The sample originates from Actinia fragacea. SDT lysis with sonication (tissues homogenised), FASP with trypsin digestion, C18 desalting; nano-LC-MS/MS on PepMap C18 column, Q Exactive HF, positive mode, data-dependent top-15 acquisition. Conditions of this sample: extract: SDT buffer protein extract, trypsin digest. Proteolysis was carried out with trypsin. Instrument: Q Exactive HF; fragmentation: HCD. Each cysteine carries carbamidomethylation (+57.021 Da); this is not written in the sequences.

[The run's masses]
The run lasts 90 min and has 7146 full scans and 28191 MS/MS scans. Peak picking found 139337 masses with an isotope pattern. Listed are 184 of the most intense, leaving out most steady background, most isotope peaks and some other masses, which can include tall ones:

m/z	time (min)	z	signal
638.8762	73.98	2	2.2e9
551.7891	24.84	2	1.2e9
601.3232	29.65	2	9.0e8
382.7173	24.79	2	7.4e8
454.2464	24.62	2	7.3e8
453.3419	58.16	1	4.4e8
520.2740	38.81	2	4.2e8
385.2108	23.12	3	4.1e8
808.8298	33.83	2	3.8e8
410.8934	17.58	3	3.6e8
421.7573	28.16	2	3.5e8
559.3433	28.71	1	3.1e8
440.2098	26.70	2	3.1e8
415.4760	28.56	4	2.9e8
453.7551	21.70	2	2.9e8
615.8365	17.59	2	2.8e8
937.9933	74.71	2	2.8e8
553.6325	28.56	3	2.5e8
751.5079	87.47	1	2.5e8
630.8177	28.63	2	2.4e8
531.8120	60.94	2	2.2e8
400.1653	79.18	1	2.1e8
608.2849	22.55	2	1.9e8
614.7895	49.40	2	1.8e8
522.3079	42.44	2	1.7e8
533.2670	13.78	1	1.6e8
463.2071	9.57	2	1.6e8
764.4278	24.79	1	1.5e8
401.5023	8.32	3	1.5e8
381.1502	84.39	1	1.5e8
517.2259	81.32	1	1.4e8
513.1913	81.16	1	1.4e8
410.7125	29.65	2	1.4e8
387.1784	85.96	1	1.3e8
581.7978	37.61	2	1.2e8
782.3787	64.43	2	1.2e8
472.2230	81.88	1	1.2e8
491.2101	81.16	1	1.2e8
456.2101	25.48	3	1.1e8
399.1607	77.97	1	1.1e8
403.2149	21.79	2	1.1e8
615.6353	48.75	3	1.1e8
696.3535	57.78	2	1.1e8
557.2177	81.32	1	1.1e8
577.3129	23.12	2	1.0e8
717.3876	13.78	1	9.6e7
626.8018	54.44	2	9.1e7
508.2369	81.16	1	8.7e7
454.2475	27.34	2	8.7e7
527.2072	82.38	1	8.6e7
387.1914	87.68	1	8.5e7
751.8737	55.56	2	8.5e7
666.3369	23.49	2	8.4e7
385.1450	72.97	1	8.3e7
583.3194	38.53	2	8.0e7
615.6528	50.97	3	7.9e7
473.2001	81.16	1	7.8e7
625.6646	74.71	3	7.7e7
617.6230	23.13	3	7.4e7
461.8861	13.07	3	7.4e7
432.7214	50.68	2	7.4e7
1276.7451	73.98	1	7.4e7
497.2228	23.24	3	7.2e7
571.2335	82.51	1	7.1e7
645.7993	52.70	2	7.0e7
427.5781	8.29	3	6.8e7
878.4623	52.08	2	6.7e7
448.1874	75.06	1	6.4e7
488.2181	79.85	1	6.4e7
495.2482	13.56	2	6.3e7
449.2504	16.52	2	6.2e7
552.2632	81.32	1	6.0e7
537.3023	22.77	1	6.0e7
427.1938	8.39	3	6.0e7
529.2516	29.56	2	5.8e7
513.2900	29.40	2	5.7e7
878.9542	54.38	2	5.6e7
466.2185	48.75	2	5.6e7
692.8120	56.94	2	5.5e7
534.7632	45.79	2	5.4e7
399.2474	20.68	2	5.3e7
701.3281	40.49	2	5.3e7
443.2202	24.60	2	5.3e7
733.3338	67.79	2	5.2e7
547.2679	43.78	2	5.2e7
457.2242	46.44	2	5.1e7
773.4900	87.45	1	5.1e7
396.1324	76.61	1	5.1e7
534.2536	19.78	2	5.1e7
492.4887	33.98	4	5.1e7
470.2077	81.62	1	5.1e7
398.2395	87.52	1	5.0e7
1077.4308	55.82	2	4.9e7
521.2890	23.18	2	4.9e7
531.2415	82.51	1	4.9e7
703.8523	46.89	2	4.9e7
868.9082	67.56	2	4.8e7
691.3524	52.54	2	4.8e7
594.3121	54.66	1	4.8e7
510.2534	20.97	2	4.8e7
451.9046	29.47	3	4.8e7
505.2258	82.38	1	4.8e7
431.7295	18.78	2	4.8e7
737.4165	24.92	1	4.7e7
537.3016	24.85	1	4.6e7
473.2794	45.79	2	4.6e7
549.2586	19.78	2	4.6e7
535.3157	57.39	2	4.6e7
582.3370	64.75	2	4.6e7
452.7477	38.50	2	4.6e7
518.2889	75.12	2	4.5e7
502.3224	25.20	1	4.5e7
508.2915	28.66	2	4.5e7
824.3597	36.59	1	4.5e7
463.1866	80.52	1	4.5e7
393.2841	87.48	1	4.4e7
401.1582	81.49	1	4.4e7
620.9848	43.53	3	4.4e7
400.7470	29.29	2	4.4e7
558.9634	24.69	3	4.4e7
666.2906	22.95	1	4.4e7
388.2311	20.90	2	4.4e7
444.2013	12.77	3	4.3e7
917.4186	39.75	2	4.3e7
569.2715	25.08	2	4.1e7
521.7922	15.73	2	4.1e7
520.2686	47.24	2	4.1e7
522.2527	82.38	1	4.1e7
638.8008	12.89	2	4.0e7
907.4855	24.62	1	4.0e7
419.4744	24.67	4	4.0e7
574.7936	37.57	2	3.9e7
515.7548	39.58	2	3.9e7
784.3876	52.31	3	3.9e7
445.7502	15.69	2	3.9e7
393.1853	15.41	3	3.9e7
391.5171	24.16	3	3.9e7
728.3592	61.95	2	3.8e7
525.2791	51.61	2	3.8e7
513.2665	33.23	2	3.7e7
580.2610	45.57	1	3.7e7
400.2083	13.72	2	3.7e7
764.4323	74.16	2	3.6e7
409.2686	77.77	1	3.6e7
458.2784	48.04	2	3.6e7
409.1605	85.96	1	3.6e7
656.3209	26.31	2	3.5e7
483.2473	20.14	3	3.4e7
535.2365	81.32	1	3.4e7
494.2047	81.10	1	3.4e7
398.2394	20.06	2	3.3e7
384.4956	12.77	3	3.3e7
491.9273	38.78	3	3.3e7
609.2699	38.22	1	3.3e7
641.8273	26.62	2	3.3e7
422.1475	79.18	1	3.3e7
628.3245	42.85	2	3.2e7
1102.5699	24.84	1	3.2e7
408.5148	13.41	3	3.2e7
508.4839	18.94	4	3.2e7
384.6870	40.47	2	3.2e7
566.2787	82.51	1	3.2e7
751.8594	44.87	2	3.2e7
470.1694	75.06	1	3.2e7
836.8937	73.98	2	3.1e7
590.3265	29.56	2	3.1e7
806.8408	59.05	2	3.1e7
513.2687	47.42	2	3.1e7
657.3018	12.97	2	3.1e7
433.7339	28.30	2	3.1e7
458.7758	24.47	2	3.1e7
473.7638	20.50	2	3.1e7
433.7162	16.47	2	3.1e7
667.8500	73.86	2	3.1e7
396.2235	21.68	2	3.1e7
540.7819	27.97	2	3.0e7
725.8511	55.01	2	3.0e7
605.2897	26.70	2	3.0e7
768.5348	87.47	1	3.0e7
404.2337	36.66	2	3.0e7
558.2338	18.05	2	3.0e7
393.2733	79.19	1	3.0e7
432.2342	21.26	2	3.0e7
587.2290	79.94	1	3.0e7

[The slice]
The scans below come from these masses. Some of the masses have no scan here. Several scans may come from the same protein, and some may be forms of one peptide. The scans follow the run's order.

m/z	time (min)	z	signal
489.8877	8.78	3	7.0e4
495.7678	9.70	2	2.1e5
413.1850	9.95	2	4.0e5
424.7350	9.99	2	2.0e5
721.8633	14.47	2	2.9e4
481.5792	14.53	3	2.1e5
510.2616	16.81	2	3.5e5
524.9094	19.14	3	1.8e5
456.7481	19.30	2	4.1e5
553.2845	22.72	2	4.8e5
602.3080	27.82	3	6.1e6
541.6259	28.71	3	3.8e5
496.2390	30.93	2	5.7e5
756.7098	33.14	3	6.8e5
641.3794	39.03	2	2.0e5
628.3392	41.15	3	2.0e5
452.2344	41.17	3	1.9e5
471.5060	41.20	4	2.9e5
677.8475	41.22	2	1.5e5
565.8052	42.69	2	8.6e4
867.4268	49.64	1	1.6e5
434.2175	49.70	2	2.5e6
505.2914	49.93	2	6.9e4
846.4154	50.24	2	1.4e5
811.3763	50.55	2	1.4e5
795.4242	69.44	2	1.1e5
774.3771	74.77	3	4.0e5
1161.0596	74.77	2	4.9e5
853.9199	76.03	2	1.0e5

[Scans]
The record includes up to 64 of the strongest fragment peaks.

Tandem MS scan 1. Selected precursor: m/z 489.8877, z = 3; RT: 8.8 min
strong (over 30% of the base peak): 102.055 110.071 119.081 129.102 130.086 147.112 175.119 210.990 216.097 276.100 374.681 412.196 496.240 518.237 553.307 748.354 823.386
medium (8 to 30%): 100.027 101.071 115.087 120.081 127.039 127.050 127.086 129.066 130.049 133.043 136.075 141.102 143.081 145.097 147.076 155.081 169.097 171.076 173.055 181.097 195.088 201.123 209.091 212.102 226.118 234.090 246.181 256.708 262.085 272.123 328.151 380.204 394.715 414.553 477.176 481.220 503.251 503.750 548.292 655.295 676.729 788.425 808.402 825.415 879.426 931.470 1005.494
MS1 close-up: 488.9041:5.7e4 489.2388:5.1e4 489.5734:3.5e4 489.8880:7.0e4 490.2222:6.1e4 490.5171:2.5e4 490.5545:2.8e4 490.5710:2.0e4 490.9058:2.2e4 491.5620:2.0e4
Top candidate: TCTNPAPAHGGKPC
Conf.: probable, 90%
Labelled peaks:
* 110.07 = imm. H
* 133.04 = imm. C(cam)
* 234.09 = a2
* 262.09 = b2
* 276.10 = y2
* 328.15 = y6^2+
* 380.20 = internal-HGGK
* 412.20 = y8^2+
* 477.18 = b4
* 496.24 = y10^2+
* 518.24 = y5
* 548.29 = internal-PAHGGK
* 655.30 = y6
* 823.39 = y8

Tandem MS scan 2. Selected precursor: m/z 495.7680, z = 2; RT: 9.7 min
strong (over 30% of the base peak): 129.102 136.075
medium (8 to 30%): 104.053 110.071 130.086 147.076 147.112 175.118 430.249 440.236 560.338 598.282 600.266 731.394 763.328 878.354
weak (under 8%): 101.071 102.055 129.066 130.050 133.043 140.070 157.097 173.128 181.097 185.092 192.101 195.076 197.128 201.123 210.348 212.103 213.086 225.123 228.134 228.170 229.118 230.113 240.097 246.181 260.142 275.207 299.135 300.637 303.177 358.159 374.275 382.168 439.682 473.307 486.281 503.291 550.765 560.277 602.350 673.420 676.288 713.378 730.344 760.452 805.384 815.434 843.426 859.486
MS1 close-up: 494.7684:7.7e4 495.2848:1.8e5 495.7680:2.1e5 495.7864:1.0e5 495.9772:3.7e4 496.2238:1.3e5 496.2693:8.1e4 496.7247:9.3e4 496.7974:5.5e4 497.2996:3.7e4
Top candidate: MKEEVQVK
Conf.: confident, 99%
Labelled peaks:
* 101.07 = imm. Q
* 102.06 = imm. E
* 104.05 = imm. M
* 129.10 = y1-18
* 130.09 = y1-17
* 147.11 = y1
* 228.17 = y2-18
* 246.18 = y2
* 260.14 = b2
* 300.64 = b5-17^2+
* 358.16 = internal-EEV
* 430.25 = y7^2+
* 473.31 = y4
* 600.27 = b5-17
* 602.35 = y5
* 713.38 = y6-18
* 731.39 = y6
* 859.49 = y7

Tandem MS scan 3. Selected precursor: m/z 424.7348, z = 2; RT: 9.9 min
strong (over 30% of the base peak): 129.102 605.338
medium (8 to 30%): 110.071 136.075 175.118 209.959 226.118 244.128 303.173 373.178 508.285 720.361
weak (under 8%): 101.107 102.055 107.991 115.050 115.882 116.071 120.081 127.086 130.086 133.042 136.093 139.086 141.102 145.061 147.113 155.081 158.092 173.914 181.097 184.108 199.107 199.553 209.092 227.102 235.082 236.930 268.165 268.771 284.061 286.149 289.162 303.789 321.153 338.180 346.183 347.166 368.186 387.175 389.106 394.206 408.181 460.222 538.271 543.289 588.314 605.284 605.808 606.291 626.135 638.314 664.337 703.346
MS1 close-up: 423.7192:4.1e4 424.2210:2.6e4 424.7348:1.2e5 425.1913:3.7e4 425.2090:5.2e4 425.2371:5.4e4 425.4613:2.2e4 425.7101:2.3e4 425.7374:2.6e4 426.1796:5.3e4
Top candidate: none found

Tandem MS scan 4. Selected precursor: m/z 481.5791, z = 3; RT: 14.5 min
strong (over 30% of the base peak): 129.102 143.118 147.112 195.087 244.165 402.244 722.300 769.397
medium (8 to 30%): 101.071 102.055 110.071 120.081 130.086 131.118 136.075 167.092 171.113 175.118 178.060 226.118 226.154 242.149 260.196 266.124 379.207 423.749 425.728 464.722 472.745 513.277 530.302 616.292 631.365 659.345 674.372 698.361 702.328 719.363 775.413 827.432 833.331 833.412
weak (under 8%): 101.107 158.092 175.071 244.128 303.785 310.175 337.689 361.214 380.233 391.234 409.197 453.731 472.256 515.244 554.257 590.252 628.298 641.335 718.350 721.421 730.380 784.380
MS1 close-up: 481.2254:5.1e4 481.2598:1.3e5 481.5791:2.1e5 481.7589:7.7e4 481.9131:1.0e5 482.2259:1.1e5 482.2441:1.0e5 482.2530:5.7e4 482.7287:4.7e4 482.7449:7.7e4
Top candidate: AVDKDSPAEQGGLR
Conf.: confident, 99%
Labelled peaks:
* 101.07 = imm. Q
* 101.11 = imm. K
* 102.06 = imm. E
* 143.12 = a2
* 158.09 = y1-17
* 171.11 = b2
* 175.12 = y1
* 402.24 = y4
* 513.28 = y5-17
* 515.24 = y10^2+
* 530.30 = y5
* 616.29 = b6
* 628.30 = y12-17^2+
* 641.34 = y6-18
* 659.35 = y6
* 730.38 = y7
* 784.38 = b8
* 827.43 = y8

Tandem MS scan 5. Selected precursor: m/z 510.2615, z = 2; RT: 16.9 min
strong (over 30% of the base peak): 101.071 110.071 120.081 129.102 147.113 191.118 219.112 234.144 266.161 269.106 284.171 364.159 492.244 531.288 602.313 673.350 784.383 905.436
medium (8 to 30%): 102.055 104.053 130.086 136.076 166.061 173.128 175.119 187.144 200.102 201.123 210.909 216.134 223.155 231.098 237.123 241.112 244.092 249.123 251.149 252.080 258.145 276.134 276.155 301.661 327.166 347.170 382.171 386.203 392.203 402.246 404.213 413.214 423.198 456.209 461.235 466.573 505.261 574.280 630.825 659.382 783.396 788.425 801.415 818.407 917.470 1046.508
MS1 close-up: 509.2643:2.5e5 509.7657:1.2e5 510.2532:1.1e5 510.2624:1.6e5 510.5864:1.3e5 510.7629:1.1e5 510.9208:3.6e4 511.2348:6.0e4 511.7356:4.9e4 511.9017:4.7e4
Top candidate: AFQAPTQEK
Conf.: confident, 99%
Labelled peaks:
* 101.07 = imm. Q
* 102.06 = imm. E
* 120.08 = imm. F
* 129.10 = y1-18
* 130.09 = y1-17
* 147.11 = y1
* 191.12 = a2
* 219.11 = b2
* 258.15 = y2-18
* 276.16 = y2
* 301.66 = y5^2+
* 327.17 = internal-PTQ
* 347.17 = b3
* 386.20 = y3-18
* 392.20 = y7-18^2+
* 404.21 = y3
* 456.21 = internal-PTQE
* 505.26 = y4
* 602.31 = y5
* 673.35 = y6
* 783.40 = y7-18
* 784.38 = y7-17
* 801.42 = y7

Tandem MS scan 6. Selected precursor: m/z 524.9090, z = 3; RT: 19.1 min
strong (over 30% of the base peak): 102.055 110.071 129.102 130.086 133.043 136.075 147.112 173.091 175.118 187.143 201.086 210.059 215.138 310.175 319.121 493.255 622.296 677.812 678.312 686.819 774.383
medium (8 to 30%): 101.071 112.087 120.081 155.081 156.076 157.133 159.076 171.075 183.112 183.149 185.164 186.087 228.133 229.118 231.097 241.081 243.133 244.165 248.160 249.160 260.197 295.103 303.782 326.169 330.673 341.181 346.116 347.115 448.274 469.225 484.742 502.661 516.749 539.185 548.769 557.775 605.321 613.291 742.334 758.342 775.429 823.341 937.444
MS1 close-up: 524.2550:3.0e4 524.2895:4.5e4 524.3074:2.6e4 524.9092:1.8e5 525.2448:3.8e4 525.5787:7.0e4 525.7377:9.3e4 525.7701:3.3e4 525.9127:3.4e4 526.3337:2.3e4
Top candidate: AEEEEPLDEEARR
Conf.: probable, 95%
Labelled peaks:
* 102.06 = imm. E
* 112.09 = imm. R-17
* 173.09 = a2
* 175.12 = y1
* 201.09 = b2
* 326.17 = internal-PLD
* 330.67 = y5^2+
* 469.23 = internal-EEPL
* 484.74 = y8-17^2+
* 493.26 = y8^2+
* 548.77 = y9-18^2+
* 557.78 = y9^2+
* 613.29 = y10-18^2+
* 622.30 = y10^2+
* 677.81 = y11-18^2+
* 678.31 = y11-18^2+ M+1
* 686.82 = y11^2+
* 742.33 = y12-18^2+
* 758.34 = y6-17

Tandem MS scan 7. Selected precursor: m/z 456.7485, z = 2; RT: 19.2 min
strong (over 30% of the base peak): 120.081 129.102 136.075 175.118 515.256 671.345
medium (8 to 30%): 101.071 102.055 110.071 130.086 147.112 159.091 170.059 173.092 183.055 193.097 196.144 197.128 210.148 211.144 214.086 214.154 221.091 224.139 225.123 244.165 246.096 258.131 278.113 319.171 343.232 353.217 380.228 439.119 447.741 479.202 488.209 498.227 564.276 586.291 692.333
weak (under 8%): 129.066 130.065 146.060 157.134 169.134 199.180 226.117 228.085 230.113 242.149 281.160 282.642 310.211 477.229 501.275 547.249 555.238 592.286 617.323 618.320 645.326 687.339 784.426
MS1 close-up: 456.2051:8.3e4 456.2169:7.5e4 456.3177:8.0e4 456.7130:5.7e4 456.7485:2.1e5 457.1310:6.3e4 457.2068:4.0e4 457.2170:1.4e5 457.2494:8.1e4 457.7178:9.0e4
Top candidate: QLGVPQDR
Conf.: confident, 98%
Labelled peaks:
* 101.07 = a1
* 175.12 = y1
* 214.15 = a2
* 224.14 = b2-18
* 225.12 = b2-17
* 242.15 = b2
* 258.13 = y4^2+
* 281.16 = b3-18
* 380.23 = b4-18
* 447.74 = prec-18^2+
* 498.23 = y4-17
* 515.26 = y4
* 671.35 = y6
* 784.43 = y7

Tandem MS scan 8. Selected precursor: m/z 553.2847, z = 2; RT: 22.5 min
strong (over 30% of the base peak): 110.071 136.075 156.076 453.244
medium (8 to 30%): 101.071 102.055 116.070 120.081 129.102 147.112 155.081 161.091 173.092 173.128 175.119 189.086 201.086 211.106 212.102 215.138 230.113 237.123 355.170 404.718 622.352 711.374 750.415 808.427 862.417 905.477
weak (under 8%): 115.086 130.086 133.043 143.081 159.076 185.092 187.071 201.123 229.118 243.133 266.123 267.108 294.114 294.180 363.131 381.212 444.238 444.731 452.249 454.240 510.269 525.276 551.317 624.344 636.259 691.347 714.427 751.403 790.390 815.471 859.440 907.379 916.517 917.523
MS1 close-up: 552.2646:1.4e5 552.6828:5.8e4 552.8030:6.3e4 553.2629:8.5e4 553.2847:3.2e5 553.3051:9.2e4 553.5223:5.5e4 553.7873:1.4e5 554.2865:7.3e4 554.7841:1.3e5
Top candidate: AEPPSVAVAQH
Conf.: confident, 99%
Labelled peaks:
* 101.07 = imm. Q
* 102.06 = imm. E
* 110.07 = imm. H
* 156.08 = y1
* 173.09 = a2
* 185.09 = internal-PS
* 201.09 = b2
* 266.12 = y2-18
* 267.11 = y2-17
* 355.17 = y3
* 381.21 = internal-PPSV
* 404.72 = y8^2+
* 444.24 = y9-18^2+
* 444.73 = y9-17^2+
* 452.25 = internal-PPSVA
* 453.24 = y9^2+
* 454.24 = y4
* 525.28 = y5
* 551.32 = internal-PPSVAV
* 624.34 = y6
* 711.37 = y7
* 751.40 = b8
* 808.43 = y8
* 905.48 = y9

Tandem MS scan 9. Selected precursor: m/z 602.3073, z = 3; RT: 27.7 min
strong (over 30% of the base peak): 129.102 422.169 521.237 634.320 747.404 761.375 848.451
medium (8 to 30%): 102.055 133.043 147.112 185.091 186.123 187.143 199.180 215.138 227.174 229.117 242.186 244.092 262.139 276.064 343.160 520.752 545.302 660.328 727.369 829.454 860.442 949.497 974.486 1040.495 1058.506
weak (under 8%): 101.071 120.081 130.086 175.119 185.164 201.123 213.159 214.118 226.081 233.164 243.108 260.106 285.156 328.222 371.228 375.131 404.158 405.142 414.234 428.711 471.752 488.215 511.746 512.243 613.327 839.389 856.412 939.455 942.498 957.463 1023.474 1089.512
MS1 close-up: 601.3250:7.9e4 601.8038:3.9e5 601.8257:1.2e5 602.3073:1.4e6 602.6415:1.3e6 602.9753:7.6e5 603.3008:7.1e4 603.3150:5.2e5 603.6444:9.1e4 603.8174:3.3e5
Top candidate: no reliable match

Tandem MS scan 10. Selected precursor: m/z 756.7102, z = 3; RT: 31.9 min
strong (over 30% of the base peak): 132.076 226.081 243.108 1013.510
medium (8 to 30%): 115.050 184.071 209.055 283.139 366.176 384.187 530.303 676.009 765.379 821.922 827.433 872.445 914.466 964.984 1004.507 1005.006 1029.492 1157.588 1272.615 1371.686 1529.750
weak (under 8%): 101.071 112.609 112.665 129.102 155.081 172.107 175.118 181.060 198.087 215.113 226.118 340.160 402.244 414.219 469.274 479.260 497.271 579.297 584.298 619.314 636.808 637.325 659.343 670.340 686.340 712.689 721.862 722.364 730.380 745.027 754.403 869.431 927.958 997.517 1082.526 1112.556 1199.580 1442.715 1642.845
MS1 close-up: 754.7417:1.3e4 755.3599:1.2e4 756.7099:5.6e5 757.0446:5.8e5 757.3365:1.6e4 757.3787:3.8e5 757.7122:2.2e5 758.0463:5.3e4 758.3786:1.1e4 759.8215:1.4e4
Against scan 4, this peptide measures about 825.39 Da heavier. The peaks in common include scan 4's y1, y4, y5, y6, y7 and y8.
Top candidate: NQPGQTISAVDKDSPAEQGGLR
Conf.: confident, 99%
Labelled peaks:
* 101.07 = imm. Q
* 115.05 = internal-GG
* 155.08 = internal-PG
* 175.12 = y1
* 215.11 = a2
* 226.08 = b2-17
* 226.12 = internal-QP
* 243.11 = b2
* 283.14 = internal-QPG
* 340.16 = b3
* 384.19 = internal-PGQT
* 402.24 = y4
* 414.22 = y8^2+
* 497.27 = internal-PGQTI
* 530.30 = y5
* 579.30 = y11^2+
* 584.30 = internal-PGQTIS
* 636.81 = y12^2+
* 659.34 = y6
* 676.01 = y20^3+
* 686.34 = y13^2+
* 721.86 = y14^2+
* 722.36 = y14^2+ M+1
* 730.38 = y7
* 765.38 = y15^2+
* 821.92 = y16^2+
* 827.43 = y8
* 872.45 = y17^2+
* 914.47 = y9
* 927.96 = y18-17^2+
* 964.98 = y19^2+
* 1004.51 = y20-18^2+
* 1005.01 = y20-17^2+
* 1013.51 = y20^2+
* 1029.49 = y10
* 1157.59 = y11
* 1272.62 = y12
* 1371.69 = y13
* 1442.72 = y14
* 1529.75 = y15
* 1642.85 = y16

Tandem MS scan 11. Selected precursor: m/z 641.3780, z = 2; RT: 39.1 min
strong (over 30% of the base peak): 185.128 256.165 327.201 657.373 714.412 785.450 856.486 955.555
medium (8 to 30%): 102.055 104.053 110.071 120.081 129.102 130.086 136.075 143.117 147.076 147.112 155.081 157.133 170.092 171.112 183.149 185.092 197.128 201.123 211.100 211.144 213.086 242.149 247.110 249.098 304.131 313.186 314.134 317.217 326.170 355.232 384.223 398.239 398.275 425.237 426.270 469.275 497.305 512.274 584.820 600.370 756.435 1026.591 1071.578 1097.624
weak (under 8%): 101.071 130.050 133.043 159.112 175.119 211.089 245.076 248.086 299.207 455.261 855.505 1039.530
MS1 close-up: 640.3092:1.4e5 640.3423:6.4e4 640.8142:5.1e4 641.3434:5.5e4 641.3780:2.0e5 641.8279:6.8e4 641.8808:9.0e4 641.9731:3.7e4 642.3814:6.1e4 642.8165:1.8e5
Top candidate: ALAAVAAGGPSVGIK
Conf.: confident, 99%
Labelled peaks:
* 129.10 = y1-18
* 130.09 = y1-17
* 143.12 = internal-AV-28
* 147.11 = y1
* 155.08 = internal-GP
* 157.13 = a2
* 171.11 = internal-AV
* 185.09 = internal-PS
* 185.13 = b2
* 242.15 = internal-AAV
* 256.17 = b3
* 299.21 = y3-18
* 313.19 = internal-AAVA
* 317.22 = y3
* 327.20 = b4
* 355.23 = internal-LAAV
* 384.22 = y9-18^2+
* 398.28 = y4-18
* 426.27 = b5
* 469.28 = y11-18^2+
* 497.31 = b6
* 600.37 = y6
* 714.41 = y8
* 785.45 = y9
* 856.49 = y10
* 955.56 = y11
* 1026.59 = y12
* 1097.62 = y13

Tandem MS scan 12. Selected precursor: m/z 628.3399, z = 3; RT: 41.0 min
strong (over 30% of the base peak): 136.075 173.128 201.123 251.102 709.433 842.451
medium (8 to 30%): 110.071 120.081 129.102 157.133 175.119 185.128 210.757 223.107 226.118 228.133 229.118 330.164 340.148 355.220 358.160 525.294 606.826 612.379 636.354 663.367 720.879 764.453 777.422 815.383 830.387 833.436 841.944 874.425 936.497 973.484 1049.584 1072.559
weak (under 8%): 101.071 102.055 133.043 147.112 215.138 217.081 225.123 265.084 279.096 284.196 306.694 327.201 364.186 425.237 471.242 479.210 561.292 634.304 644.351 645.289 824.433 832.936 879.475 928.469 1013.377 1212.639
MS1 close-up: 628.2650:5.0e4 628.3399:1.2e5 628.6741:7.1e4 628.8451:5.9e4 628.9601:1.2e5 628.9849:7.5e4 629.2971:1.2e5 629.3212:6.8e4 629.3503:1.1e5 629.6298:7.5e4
Top candidate: TVELDIYLGDKPVQHR
Conf.: confident, 99%
Labelled peaks:
* 101.07 = imm. Q
* 102.06 = imm. E
* 110.07 = imm. H
* 136.08 = imm. Y
* 173.13 = a2
* 175.12 = y1
* 201.12 = b2
* 228.13 = internal-VQ
* 229.12 = internal-VE
* 330.16 = b3
* 340.15 = internal-ELD-18
* 358.16 = internal-ELD
* 425.24 = b4-18
* 471.24 = internal-ELDI
* 525.29 = y9^2+
* 606.83 = y10^2+
* 636.35 = y5
* 663.37 = y11^2+
* 720.88 = y12^2+
* 764.45 = y6
* 777.42 = y13^2+
* 832.94 = y14-18^2+
* 833.44 = y14-17^2+
* 841.94 = y14^2+
* 879.48 = y7
* 936.50 = y8
* 1049.58 = y9
* 1212.64 = y10

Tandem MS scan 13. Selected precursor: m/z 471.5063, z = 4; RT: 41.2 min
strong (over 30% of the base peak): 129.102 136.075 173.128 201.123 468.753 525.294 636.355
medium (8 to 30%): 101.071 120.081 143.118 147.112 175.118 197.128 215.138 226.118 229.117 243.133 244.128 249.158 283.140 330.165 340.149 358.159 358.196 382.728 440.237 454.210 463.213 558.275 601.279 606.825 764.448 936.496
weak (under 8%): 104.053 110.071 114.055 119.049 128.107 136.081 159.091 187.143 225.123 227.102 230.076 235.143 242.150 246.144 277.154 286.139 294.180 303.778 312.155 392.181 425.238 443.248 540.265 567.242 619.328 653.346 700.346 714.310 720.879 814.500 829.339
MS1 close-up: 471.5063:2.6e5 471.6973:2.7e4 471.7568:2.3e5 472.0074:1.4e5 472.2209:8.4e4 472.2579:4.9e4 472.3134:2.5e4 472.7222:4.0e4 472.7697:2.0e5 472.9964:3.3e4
Same neutral mass as scan 12, at another charge and at about the same time. Recurring here: that scan's b3, y1, y5, y6, y8, y9^2+, y10^2+ and y12^2+.
Top candidate: TVELDIYLGDKPVQHR
Conf.: confident, 99%
Labelled peaks:
* 101.07 = imm. Q
* 110.07 = imm. H
* 136.08 = imm. Y
* 173.13 = a2
* 175.12 = y1
* 197.13 = internal-PV
* 201.12 = b2
* 215.14 = internal-EL-28
* 225.12 = internal-EL-18
* 229.12 = internal-VE
* 243.13 = internal-EL
* 244.13 = internal-DK
* 249.16 = internal-IY-28
* 277.15 = internal-IY
* 286.14 = internal-LGD
* 312.16 = b3-18
* 330.17 = b3
* 340.15 = internal-ELD-18
* 358.16 = internal-ELD
* 382.73 = y6^2+
* 392.18 = internal-DIY
* 425.24 = b4-18
* 440.24 = y3
* 443.25 = b4
* 468.75 = y8^2+
* 525.29 = y9^2+
* 540.27 = b5-18
* 558.28 = b5
* 606.83 = y10^2+
* 619.33 = y5-17
* 636.36 = y5
* 653.35 = b6-18
* 720.88 = y12^2+
* 764.45 = y6
* 936.50 = y8

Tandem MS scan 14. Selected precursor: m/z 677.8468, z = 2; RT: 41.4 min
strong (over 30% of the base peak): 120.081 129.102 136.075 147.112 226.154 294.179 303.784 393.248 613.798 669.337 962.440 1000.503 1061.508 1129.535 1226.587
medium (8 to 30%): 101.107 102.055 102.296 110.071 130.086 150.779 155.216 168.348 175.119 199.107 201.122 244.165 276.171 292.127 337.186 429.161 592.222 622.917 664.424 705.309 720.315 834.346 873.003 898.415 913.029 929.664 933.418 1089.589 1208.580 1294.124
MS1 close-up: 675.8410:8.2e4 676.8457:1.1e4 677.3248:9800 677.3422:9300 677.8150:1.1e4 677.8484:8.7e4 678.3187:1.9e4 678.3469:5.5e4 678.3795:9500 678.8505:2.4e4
Top candidate: KPESDYLEVFK
Conf.: confident, 99%
Labelled peaks:
* 101.11 = a1
* 102.06 = imm. E
* 120.08 = imm. F
* 129.10 = y1-18
* 130.09 = y1-17
* 136.08 = imm. Y
* 147.11 = y1
* 226.15 = b2
* 276.17 = y2-18
* 294.18 = y2
* 337.19 = b3-18
* 393.25 = y3
* 429.16 = internal-PESD
* 592.22 = internal-PESDY
* 613.80 = y10^2+
* 669.34 = prec-17^2+
* 705.31 = internal-PESDYL
* 720.32 = b6
* 962.44 = b8
* 1000.50 = y8
* 1061.51 = b9
* 1129.54 = y9
* 1208.58 = b10
* 1226.59 = y10

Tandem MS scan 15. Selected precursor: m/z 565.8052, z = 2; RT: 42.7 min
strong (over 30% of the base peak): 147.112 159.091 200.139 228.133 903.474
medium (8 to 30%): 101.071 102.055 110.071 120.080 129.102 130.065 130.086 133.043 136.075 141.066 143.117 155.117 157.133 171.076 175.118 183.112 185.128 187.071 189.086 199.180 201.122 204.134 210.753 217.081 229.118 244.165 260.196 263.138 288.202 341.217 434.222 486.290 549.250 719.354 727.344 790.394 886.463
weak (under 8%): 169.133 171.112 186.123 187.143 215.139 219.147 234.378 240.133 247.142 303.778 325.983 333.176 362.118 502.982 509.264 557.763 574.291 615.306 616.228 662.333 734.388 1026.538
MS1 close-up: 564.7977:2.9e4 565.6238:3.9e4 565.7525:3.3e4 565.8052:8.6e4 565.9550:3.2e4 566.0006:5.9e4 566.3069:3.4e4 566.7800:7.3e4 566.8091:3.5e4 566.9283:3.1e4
Top candidate: NILAGLDTEGK
Conf.: confident, 99%
Labelled peaks:
* 102.06 = imm. E
* 129.10 = y1-18
* 130.09 = y1-17
* 147.11 = y1
* 186.12 = y2-18
* 200.14 = a2
* 204.13 = y2
* 228.13 = b2
* 333.18 = y3
* 341.22 = b3
* 434.22 = y4
* 549.25 = y5
* 662.33 = y6
* 719.35 = y7
* 790.39 = y8
* 903.47 = y9

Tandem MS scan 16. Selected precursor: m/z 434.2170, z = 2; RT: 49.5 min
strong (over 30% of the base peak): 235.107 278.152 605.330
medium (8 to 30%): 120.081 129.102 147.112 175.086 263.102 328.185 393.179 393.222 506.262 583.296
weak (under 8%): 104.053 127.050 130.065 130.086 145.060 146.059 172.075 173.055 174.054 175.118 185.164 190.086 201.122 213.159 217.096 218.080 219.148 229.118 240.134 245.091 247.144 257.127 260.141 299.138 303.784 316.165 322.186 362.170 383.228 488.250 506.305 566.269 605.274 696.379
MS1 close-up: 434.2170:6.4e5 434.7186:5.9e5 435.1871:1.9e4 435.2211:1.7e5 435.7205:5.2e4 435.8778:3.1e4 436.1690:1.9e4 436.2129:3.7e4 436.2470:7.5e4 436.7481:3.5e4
Top candidate: DFVLDMK
Conf.: confident, 99%
Labelled peaks:
* 104.05 = imm. M
* 120.08 = imm. F
* 129.10 = y1-18
* 130.09 = y1-17
* 147.11 = y1
* 185.16 = internal-VL-28
* 201.12 = internal-LD-28
* 213.16 = internal-VL
* 219.15 = internal-FV-28
* 229.12 = internal-LD
* 235.11 = a2
* 245.09 = b2-18
* 247.14 = internal-FV
* 260.14 = y2-18
* 263.10 = b2
* 278.15 = y2
* 328.19 = internal-VLD
* 362.17 = b3
* 393.18 = y3
* 488.25 = y4-18
* 506.26 = y4
* 605.33 = y5

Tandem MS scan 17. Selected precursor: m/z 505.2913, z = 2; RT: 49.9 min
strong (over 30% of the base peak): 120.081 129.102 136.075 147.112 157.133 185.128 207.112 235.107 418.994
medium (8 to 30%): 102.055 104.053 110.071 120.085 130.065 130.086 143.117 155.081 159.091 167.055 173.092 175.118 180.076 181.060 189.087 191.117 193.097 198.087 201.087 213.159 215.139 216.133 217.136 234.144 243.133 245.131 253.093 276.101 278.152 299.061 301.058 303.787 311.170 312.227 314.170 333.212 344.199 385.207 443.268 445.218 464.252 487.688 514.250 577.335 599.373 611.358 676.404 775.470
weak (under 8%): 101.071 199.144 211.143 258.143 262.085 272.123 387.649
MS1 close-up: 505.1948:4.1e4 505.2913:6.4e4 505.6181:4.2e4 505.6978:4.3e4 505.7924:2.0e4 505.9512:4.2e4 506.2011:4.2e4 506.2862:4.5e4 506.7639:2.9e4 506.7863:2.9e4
Top candidate: SFVVIMVSK
Conf.: confident, 99%
Labelled peaks:
* 104.05 = imm. M
* 120.08 = imm. F
* 129.10 = y1-18
* 130.09 = y1-17
* 147.11 = y1
* 207.11 = a2
* 216.13 = y2-18
* 234.14 = y2
* 235.11 = b2
* 312.23 = internal-VVI
* 333.21 = y3
* 344.20 = internal-VIM
* 443.27 = internal-VVIM
* 464.25 = y4
* 577.34 = y5
* 676.40 = y6
* 775.47 = y7

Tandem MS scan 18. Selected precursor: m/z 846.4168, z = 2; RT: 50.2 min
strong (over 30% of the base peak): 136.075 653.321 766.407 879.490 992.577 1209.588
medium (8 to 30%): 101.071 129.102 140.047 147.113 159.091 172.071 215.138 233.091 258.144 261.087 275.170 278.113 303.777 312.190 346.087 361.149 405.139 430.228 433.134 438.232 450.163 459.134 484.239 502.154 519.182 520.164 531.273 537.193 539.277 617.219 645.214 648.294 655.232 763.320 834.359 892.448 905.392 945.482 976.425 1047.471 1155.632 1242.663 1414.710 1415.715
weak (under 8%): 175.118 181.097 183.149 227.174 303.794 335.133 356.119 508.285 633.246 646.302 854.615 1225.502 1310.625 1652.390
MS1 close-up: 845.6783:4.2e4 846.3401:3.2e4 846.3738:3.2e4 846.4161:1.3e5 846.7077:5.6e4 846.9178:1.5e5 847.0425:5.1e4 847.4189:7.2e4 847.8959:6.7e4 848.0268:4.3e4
Top candidate: YNGDSYIILNTYQK
Conf.: confident, 99%
Labelled peaks:
* 101.07 = imm. Q
* 129.10 = y1-18
* 136.08 = imm. Y
* 147.11 = y1
* 172.07 = internal-NG
* 227.17 = internal-II
* 258.14 = y2-17
* 261.09 = b2-17
* 275.17 = y2
* 278.11 = b2
* 335.13 = b3
* 433.13 = b4-17
* 438.23 = y3
* 450.16 = b4
* 519.18 = b5-18
* 520.16 = b5-17
* 537.19 = b5
* 539.28 = y4
* 653.32 = y5
* 766.41 = y6
* 879.49 = y7
* 992.58 = y8
* 1155.63 = y9
* 1242.66 = y10
* 1414.71 = y12
* 1415.72 = y12 M+1

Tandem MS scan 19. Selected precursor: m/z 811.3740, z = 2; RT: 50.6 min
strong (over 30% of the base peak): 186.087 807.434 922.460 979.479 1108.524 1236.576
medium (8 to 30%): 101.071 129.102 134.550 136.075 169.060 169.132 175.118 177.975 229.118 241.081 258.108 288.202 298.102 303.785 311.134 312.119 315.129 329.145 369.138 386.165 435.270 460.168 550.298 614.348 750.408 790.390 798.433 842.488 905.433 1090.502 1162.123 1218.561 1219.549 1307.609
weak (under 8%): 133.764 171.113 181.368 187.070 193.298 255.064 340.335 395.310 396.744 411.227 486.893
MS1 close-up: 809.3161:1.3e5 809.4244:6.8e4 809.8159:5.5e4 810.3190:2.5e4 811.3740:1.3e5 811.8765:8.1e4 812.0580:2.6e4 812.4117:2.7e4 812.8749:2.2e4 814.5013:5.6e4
Top candidate: GQEAQEGN[Deamidated]GSLDFLR
Conf.: confident, 99%
Labelled peaks:
* 101.07 = imm. Q
* 169.06 = b2-17
* 175.12 = y1
* 186.09 = b2
* 187.07 = internal-EG
* 229.12 = internal-LD
* 258.11 = internal-QE
* 288.20 = y2
* 298.10 = b3-17
* 311.13 = internal-QEA-18
* 315.13 = b3
* 329.15 = internal-QEA
* 369.14 = b4-17
* 386.17 = b4
* 435.27 = y3
* 550.30 = y4
* 750.41 = y6
* 807.43 = y7
* 905.43 = y8-17
* 922.46 = y8
* 979.48 = y9
* 1108.52 = y10
* 1218.56 = y11-18
* 1219.55 = y11-17
* 1236.58 = y11
* 1307.61 = y12

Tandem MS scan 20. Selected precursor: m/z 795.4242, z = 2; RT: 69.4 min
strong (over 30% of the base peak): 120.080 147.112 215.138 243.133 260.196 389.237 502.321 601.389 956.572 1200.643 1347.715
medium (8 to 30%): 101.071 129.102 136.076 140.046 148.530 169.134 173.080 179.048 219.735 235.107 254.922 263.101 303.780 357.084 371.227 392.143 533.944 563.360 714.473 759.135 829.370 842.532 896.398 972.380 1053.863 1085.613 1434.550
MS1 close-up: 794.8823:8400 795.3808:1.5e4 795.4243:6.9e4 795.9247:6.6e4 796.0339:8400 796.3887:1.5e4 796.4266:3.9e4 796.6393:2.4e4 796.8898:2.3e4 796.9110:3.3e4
Top candidate: LEFDENQLVLELK
Conf.: confident, 99%
Labelled peaks:
* 101.07 = imm. Q
* 120.08 = imm. F
* 129.10 = y1-18
* 147.11 = y1
* 215.14 = a2
* 235.11 = internal-FD-28
* 243.13 = b2
* 260.20 = y2
* 263.10 = internal-FD
* 371.23 = y3-18
* 389.24 = y3
* 392.14 = internal-EFD
* 502.32 = y4
* 601.39 = y5
* 714.47 = y6
* 842.53 = y7
* 956.57 = y8
* 1085.61 = y9
* 1200.64 = y10
* 1347.72 = y11

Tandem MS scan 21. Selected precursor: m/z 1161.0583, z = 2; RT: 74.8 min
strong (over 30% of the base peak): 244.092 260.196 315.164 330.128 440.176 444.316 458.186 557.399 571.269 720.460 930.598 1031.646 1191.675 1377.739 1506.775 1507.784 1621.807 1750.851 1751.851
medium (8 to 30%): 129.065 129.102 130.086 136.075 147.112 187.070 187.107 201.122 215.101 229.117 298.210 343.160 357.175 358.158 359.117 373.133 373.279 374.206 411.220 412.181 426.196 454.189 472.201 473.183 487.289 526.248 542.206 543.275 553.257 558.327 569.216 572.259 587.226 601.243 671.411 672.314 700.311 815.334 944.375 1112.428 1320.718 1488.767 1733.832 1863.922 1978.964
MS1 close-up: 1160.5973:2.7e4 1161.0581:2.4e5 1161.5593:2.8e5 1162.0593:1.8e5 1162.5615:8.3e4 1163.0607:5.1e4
Top candidate: GADVDLEDEGECTPLYIAILK
Conf.: confident, 99%
Labelled peaks:
* 129.07 = b2
* 129.10 = y1-18
* 130.09 = y1-17
* 136.08 = imm. Y
* 147.11 = y1
* 187.07 = internal-AD
* 187.11 = internal-DV-28
* 201.12 = internal-DL-28
* 215.10 = internal-DV
* 229.12 = internal-DL
* 244.09 = b3
* 260.20 = y2
* 298.21 = internal-IAI
* 315.16 = a4
* 330.13 = internal-DVD
* 343.16 = b4
* 358.16 = internal-DLE
* 373.28 = y3
* 374.21 = internal-PLY
* 440.18 = b5-18
* 444.32 = y4
* 458.19 = b5
* 473.18 = internal-DLED
* 487.29 = internal-PLYI
* 543.28 = a6
* 553.26 = b6-18
* 557.40 = y5
* 558.33 = internal-PLYIA
* 571.27 = b6
* 671.41 = internal-PLYIAI
* 672.31 = a7
* 700.31 = b7
* 720.46 = y6
* 815.33 = b8
* 930.60 = y8
* 944.38 = b9
* 1031.65 = y9
* 1112.43 = b11-18
* 1191.68 = y10
* 1320.72 = y11
* 1377.74 = y12
* 1488.77 = y13-18
* 1506.78 = y13
* 1507.78 = y13 M+1
* 1621.81 = y14
* 1733.83 = y15-17
* 1750.85 = y15
* 1751.85 = y15 M+1
* 1863.92 = y16
* 1978.96 = y17

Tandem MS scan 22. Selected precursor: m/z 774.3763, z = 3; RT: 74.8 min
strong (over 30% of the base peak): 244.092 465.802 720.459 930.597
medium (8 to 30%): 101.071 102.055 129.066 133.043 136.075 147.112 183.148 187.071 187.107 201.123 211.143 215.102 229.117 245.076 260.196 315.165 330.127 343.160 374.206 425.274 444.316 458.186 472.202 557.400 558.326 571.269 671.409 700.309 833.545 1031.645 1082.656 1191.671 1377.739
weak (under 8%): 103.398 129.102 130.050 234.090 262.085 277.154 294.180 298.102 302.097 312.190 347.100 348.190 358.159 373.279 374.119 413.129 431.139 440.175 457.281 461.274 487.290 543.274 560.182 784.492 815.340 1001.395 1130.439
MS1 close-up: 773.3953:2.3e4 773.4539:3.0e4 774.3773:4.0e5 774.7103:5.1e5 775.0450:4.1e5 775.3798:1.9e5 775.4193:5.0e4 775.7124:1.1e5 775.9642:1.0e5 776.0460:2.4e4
Same neutral mass as scan 21, at another charge and at about the same time. Shared peaks include scan 21's y3, y4, y5, y6, y8, y9, y10 and y12.
Top candidate: GADVDLEDEGECTPLYIAILK
Conf.: confident, 99%
Labelled peaks:
* 101.07 = a2
* 102.06 = imm. E
* 129.07 = b2
* 129.10 = y1-18
* 133.04 = imm. C(cam)
* 136.08 = imm. Y
* 147.11 = y1
* 183.15 = internal-PL-28
* 187.07 = internal-AD
* 187.11 = internal-DV-28
* 201.12 = internal-DL-28
* 211.14 = internal-PL
* 215.10 = internal-DV
* 229.12 = internal-DL
* 234.09 = internal-CT-28
* 244.09 = b3
* 245.08 = internal-ED
* 260.20 = y2
* 262.09 = internal-CT
* 277.15 = internal-LY
* 294.18 = internal-TPL-18
* 302.10 = internal-DEG
* 312.19 = internal-TPL
* 315.17 = a4
* 330.13 = internal-DVD
* 343.16 = b4
* 347.10 = internal-GEC
* 348.19 = internal-YIA
* 358.16 = internal-DLE
* 373.28 = y3
* 374.12 = internal-EDE
* 374.21 = internal-PLY
* 431.14 = internal-EDEG
* 440.18 = b5-18
* 444.32 = y4
* 458.19 = b5
* 461.27 = internal-LYIA
* 465.80 = y8^2+
* 487.29 = internal-PLYI
* 543.27 = a6
* 557.40 = y5
* 558.33 = internal-PLYIA
* 571.27 = b6
* 671.41 = internal-PLYIAI
* 700.31 = b7
* 720.46 = y6
* 815.34 = b8
* 833.55 = y7
* 930.60 = y8
* 1001.40 = b10
* 1031.65 = y9
* 1130.44 = b11
* 1191.67 = y10
* 1377.74 = y12

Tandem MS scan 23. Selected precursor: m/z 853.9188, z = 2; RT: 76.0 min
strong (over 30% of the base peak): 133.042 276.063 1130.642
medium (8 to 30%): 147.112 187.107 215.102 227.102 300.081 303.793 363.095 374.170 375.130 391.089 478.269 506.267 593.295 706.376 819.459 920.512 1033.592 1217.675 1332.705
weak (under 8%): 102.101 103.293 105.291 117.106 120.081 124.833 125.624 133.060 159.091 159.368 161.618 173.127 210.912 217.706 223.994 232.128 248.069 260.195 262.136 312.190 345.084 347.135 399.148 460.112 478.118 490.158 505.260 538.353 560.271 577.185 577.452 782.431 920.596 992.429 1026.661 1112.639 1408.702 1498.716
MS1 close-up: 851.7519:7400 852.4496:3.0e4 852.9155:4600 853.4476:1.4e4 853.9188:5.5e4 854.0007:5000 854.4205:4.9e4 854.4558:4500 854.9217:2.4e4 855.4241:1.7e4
Top candidate: VDCDSPLTLIDSMLK
Conf.: confident, 99%
Labelled peaks:
* 133.04 = imm. C(cam)
* 147.11 = y1
* 187.11 = a2
* 215.10 = b2
* 248.07 = internal-DC-28
* 260.20 = y2
* 276.06 = internal-DC
* 312.19 = internal-PLT
* 345.08 = internal-CDS-18
* 347.14 = a3
* 363.10 = internal-CDS
* 375.13 = b3
* 391.09 = internal-DCD
* 478.12 = internal-DCDS
* 478.27 = y4
* 490.16 = b4
* 538.35 = internal-PLTLI
* 577.19 = b5
* 593.30 = y5
* 706.38 = y6
* 819.46 = y7
* 920.51 = y8
* 1033.59 = y9
* 1112.64 = y10-18
* 1130.64 = y10
* 1217.68 = y11
* 1332.71 = y12

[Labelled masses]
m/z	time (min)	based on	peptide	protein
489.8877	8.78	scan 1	TCTNPAPAHGGKPC	Uncharacterized protein LOC116296163 isoform X1 (A0A6P8I4Z4)
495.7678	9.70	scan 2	MKEEVQVK	Caldesmon-like isoform X1 (A0A6P8I7L5)
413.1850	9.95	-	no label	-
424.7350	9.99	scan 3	no label	-
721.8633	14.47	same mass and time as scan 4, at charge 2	AVDKDSPAEQGGLR	Na(+)/H(+) exchange regulatory cofactor NHE-RF1-like (A0A6P8IG82)
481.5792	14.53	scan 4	AVDKDSPAEQGGLR	Na(+)/H(+) exchange regulatory cofactor NHE-RF1-like (A0A6P8IG82)
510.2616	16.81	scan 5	AFQAPTQEK	Caldesmon-like isoform X1 (A0A6P8I7L5)
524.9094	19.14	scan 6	AEEEEPLDEEARR	Caldesmon-like isoform X1 (A0A6P8I7L5)
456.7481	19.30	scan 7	QLGVPQDR	L-dopachrome isomerase (A0A6P8HG44)
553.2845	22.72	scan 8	AEPPSVAVAQH	Na(+)/H(+) exchange regulatory cofactor NHE-RF1-like (A0A6P8IG82)
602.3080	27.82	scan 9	no label	-
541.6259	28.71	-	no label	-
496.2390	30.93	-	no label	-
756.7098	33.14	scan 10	NQPGQTISAVDKDSPAEQGGLR	Na(+)/H(+) exchange regulatory cofactor NHE-RF1-like (A0A6P8IG82)
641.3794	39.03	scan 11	ALAAVAAGGPSVGIK	Proteasome subunit alpha type (A0A6P8I685)
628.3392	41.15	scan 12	TVELDIYLGDKPVQHR	Gelsolin-like protein 1 (A0A6P8IA26)
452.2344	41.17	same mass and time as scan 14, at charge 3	KPESDYLEVFK	Caldesmon-like isoform X1 (A0A6P8I7L5)
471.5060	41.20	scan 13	TVELDIYLGDKPVQHR	Gelsolin-like protein 1 (A0A6P8IA26)
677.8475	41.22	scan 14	KPESDYLEVFK	Caldesmon-like isoform X1 (A0A6P8I7L5)
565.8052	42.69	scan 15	NILAGLDTEGK	Proteasome subunit beta (A0A6P8H9Q8)
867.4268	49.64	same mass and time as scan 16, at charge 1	DFVLDMK	Na(+)/H(+) exchange regulatory cofactor NHE-RF1-like (A0A6P8IG82)
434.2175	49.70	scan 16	DFVLDMK	Na(+)/H(+) exchange regulatory cofactor NHE-RF1-like (A0A6P8IG82)
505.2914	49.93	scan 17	SFVVIMVSK	UV excision repair protein RAD23 (A0A6P8I2V1)
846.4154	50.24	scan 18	YNGDSYIILNTYQK	Gelsolin-like protein 1 (A0A6P8IA26)
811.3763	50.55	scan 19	GQEAQEGN[Deamidated]GSLDFLR	UV excision repair protein RAD23 (A0A6P8I2V1)
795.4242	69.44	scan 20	LEFDENQLVLELK	UV excision repair protein RAD23 (A0A6P8I2V1)
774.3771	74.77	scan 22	GADVDLEDEGECTPLYIAILK	Myotrophin-like (A0A6P8J7P5)
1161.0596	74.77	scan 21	GADVDLEDEGECTPLYIAILK	Myotrophin-like (A0A6P8J7P5)
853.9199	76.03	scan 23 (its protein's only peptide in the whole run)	VDCDSPLTLIDSMLK	Acid sphingomyelinase-like phosphodiesterase 3a isoform X1 (A0A6P8H8R7) (rests on one peptide)

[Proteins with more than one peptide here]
- Scans 2, 5, 6 and 14: 4 peptides of Caldesmon-like isoform X1 (LOC116296751, A0A6P8I7L5, Actinia tenebrosa). These scans cover residues 179-186, 360-370, 625-637 and 857-865 of its 956 residues.
- Scans 4, 8, 10 and 16: 4 peptides of Na(+)/H(+) exchange regulatory cofactor NHE-RF1-like (LOC116300885, A0A6P8IG82, Actinia tenebrosa). These scans cover residues 31-52, 211-221 and 237-243 of its 272 residues.
- Scans 12, 13 and 18: 2 peptides of Gelsolin-like protein 1 (LOC116300248, A0A6P8IA26, Actinia tenebrosa). These scans cover residues 71-84 and 114-129 of its 366 residues.
- Scans 17, 19 and 20: 3 peptides of UV excision repair protein RAD23 (LOC116298505, A0A6P8I2V1, Actinia tenebrosa). These scans cover residues 15-27, 68-76 and 241-255 of its 397 residues.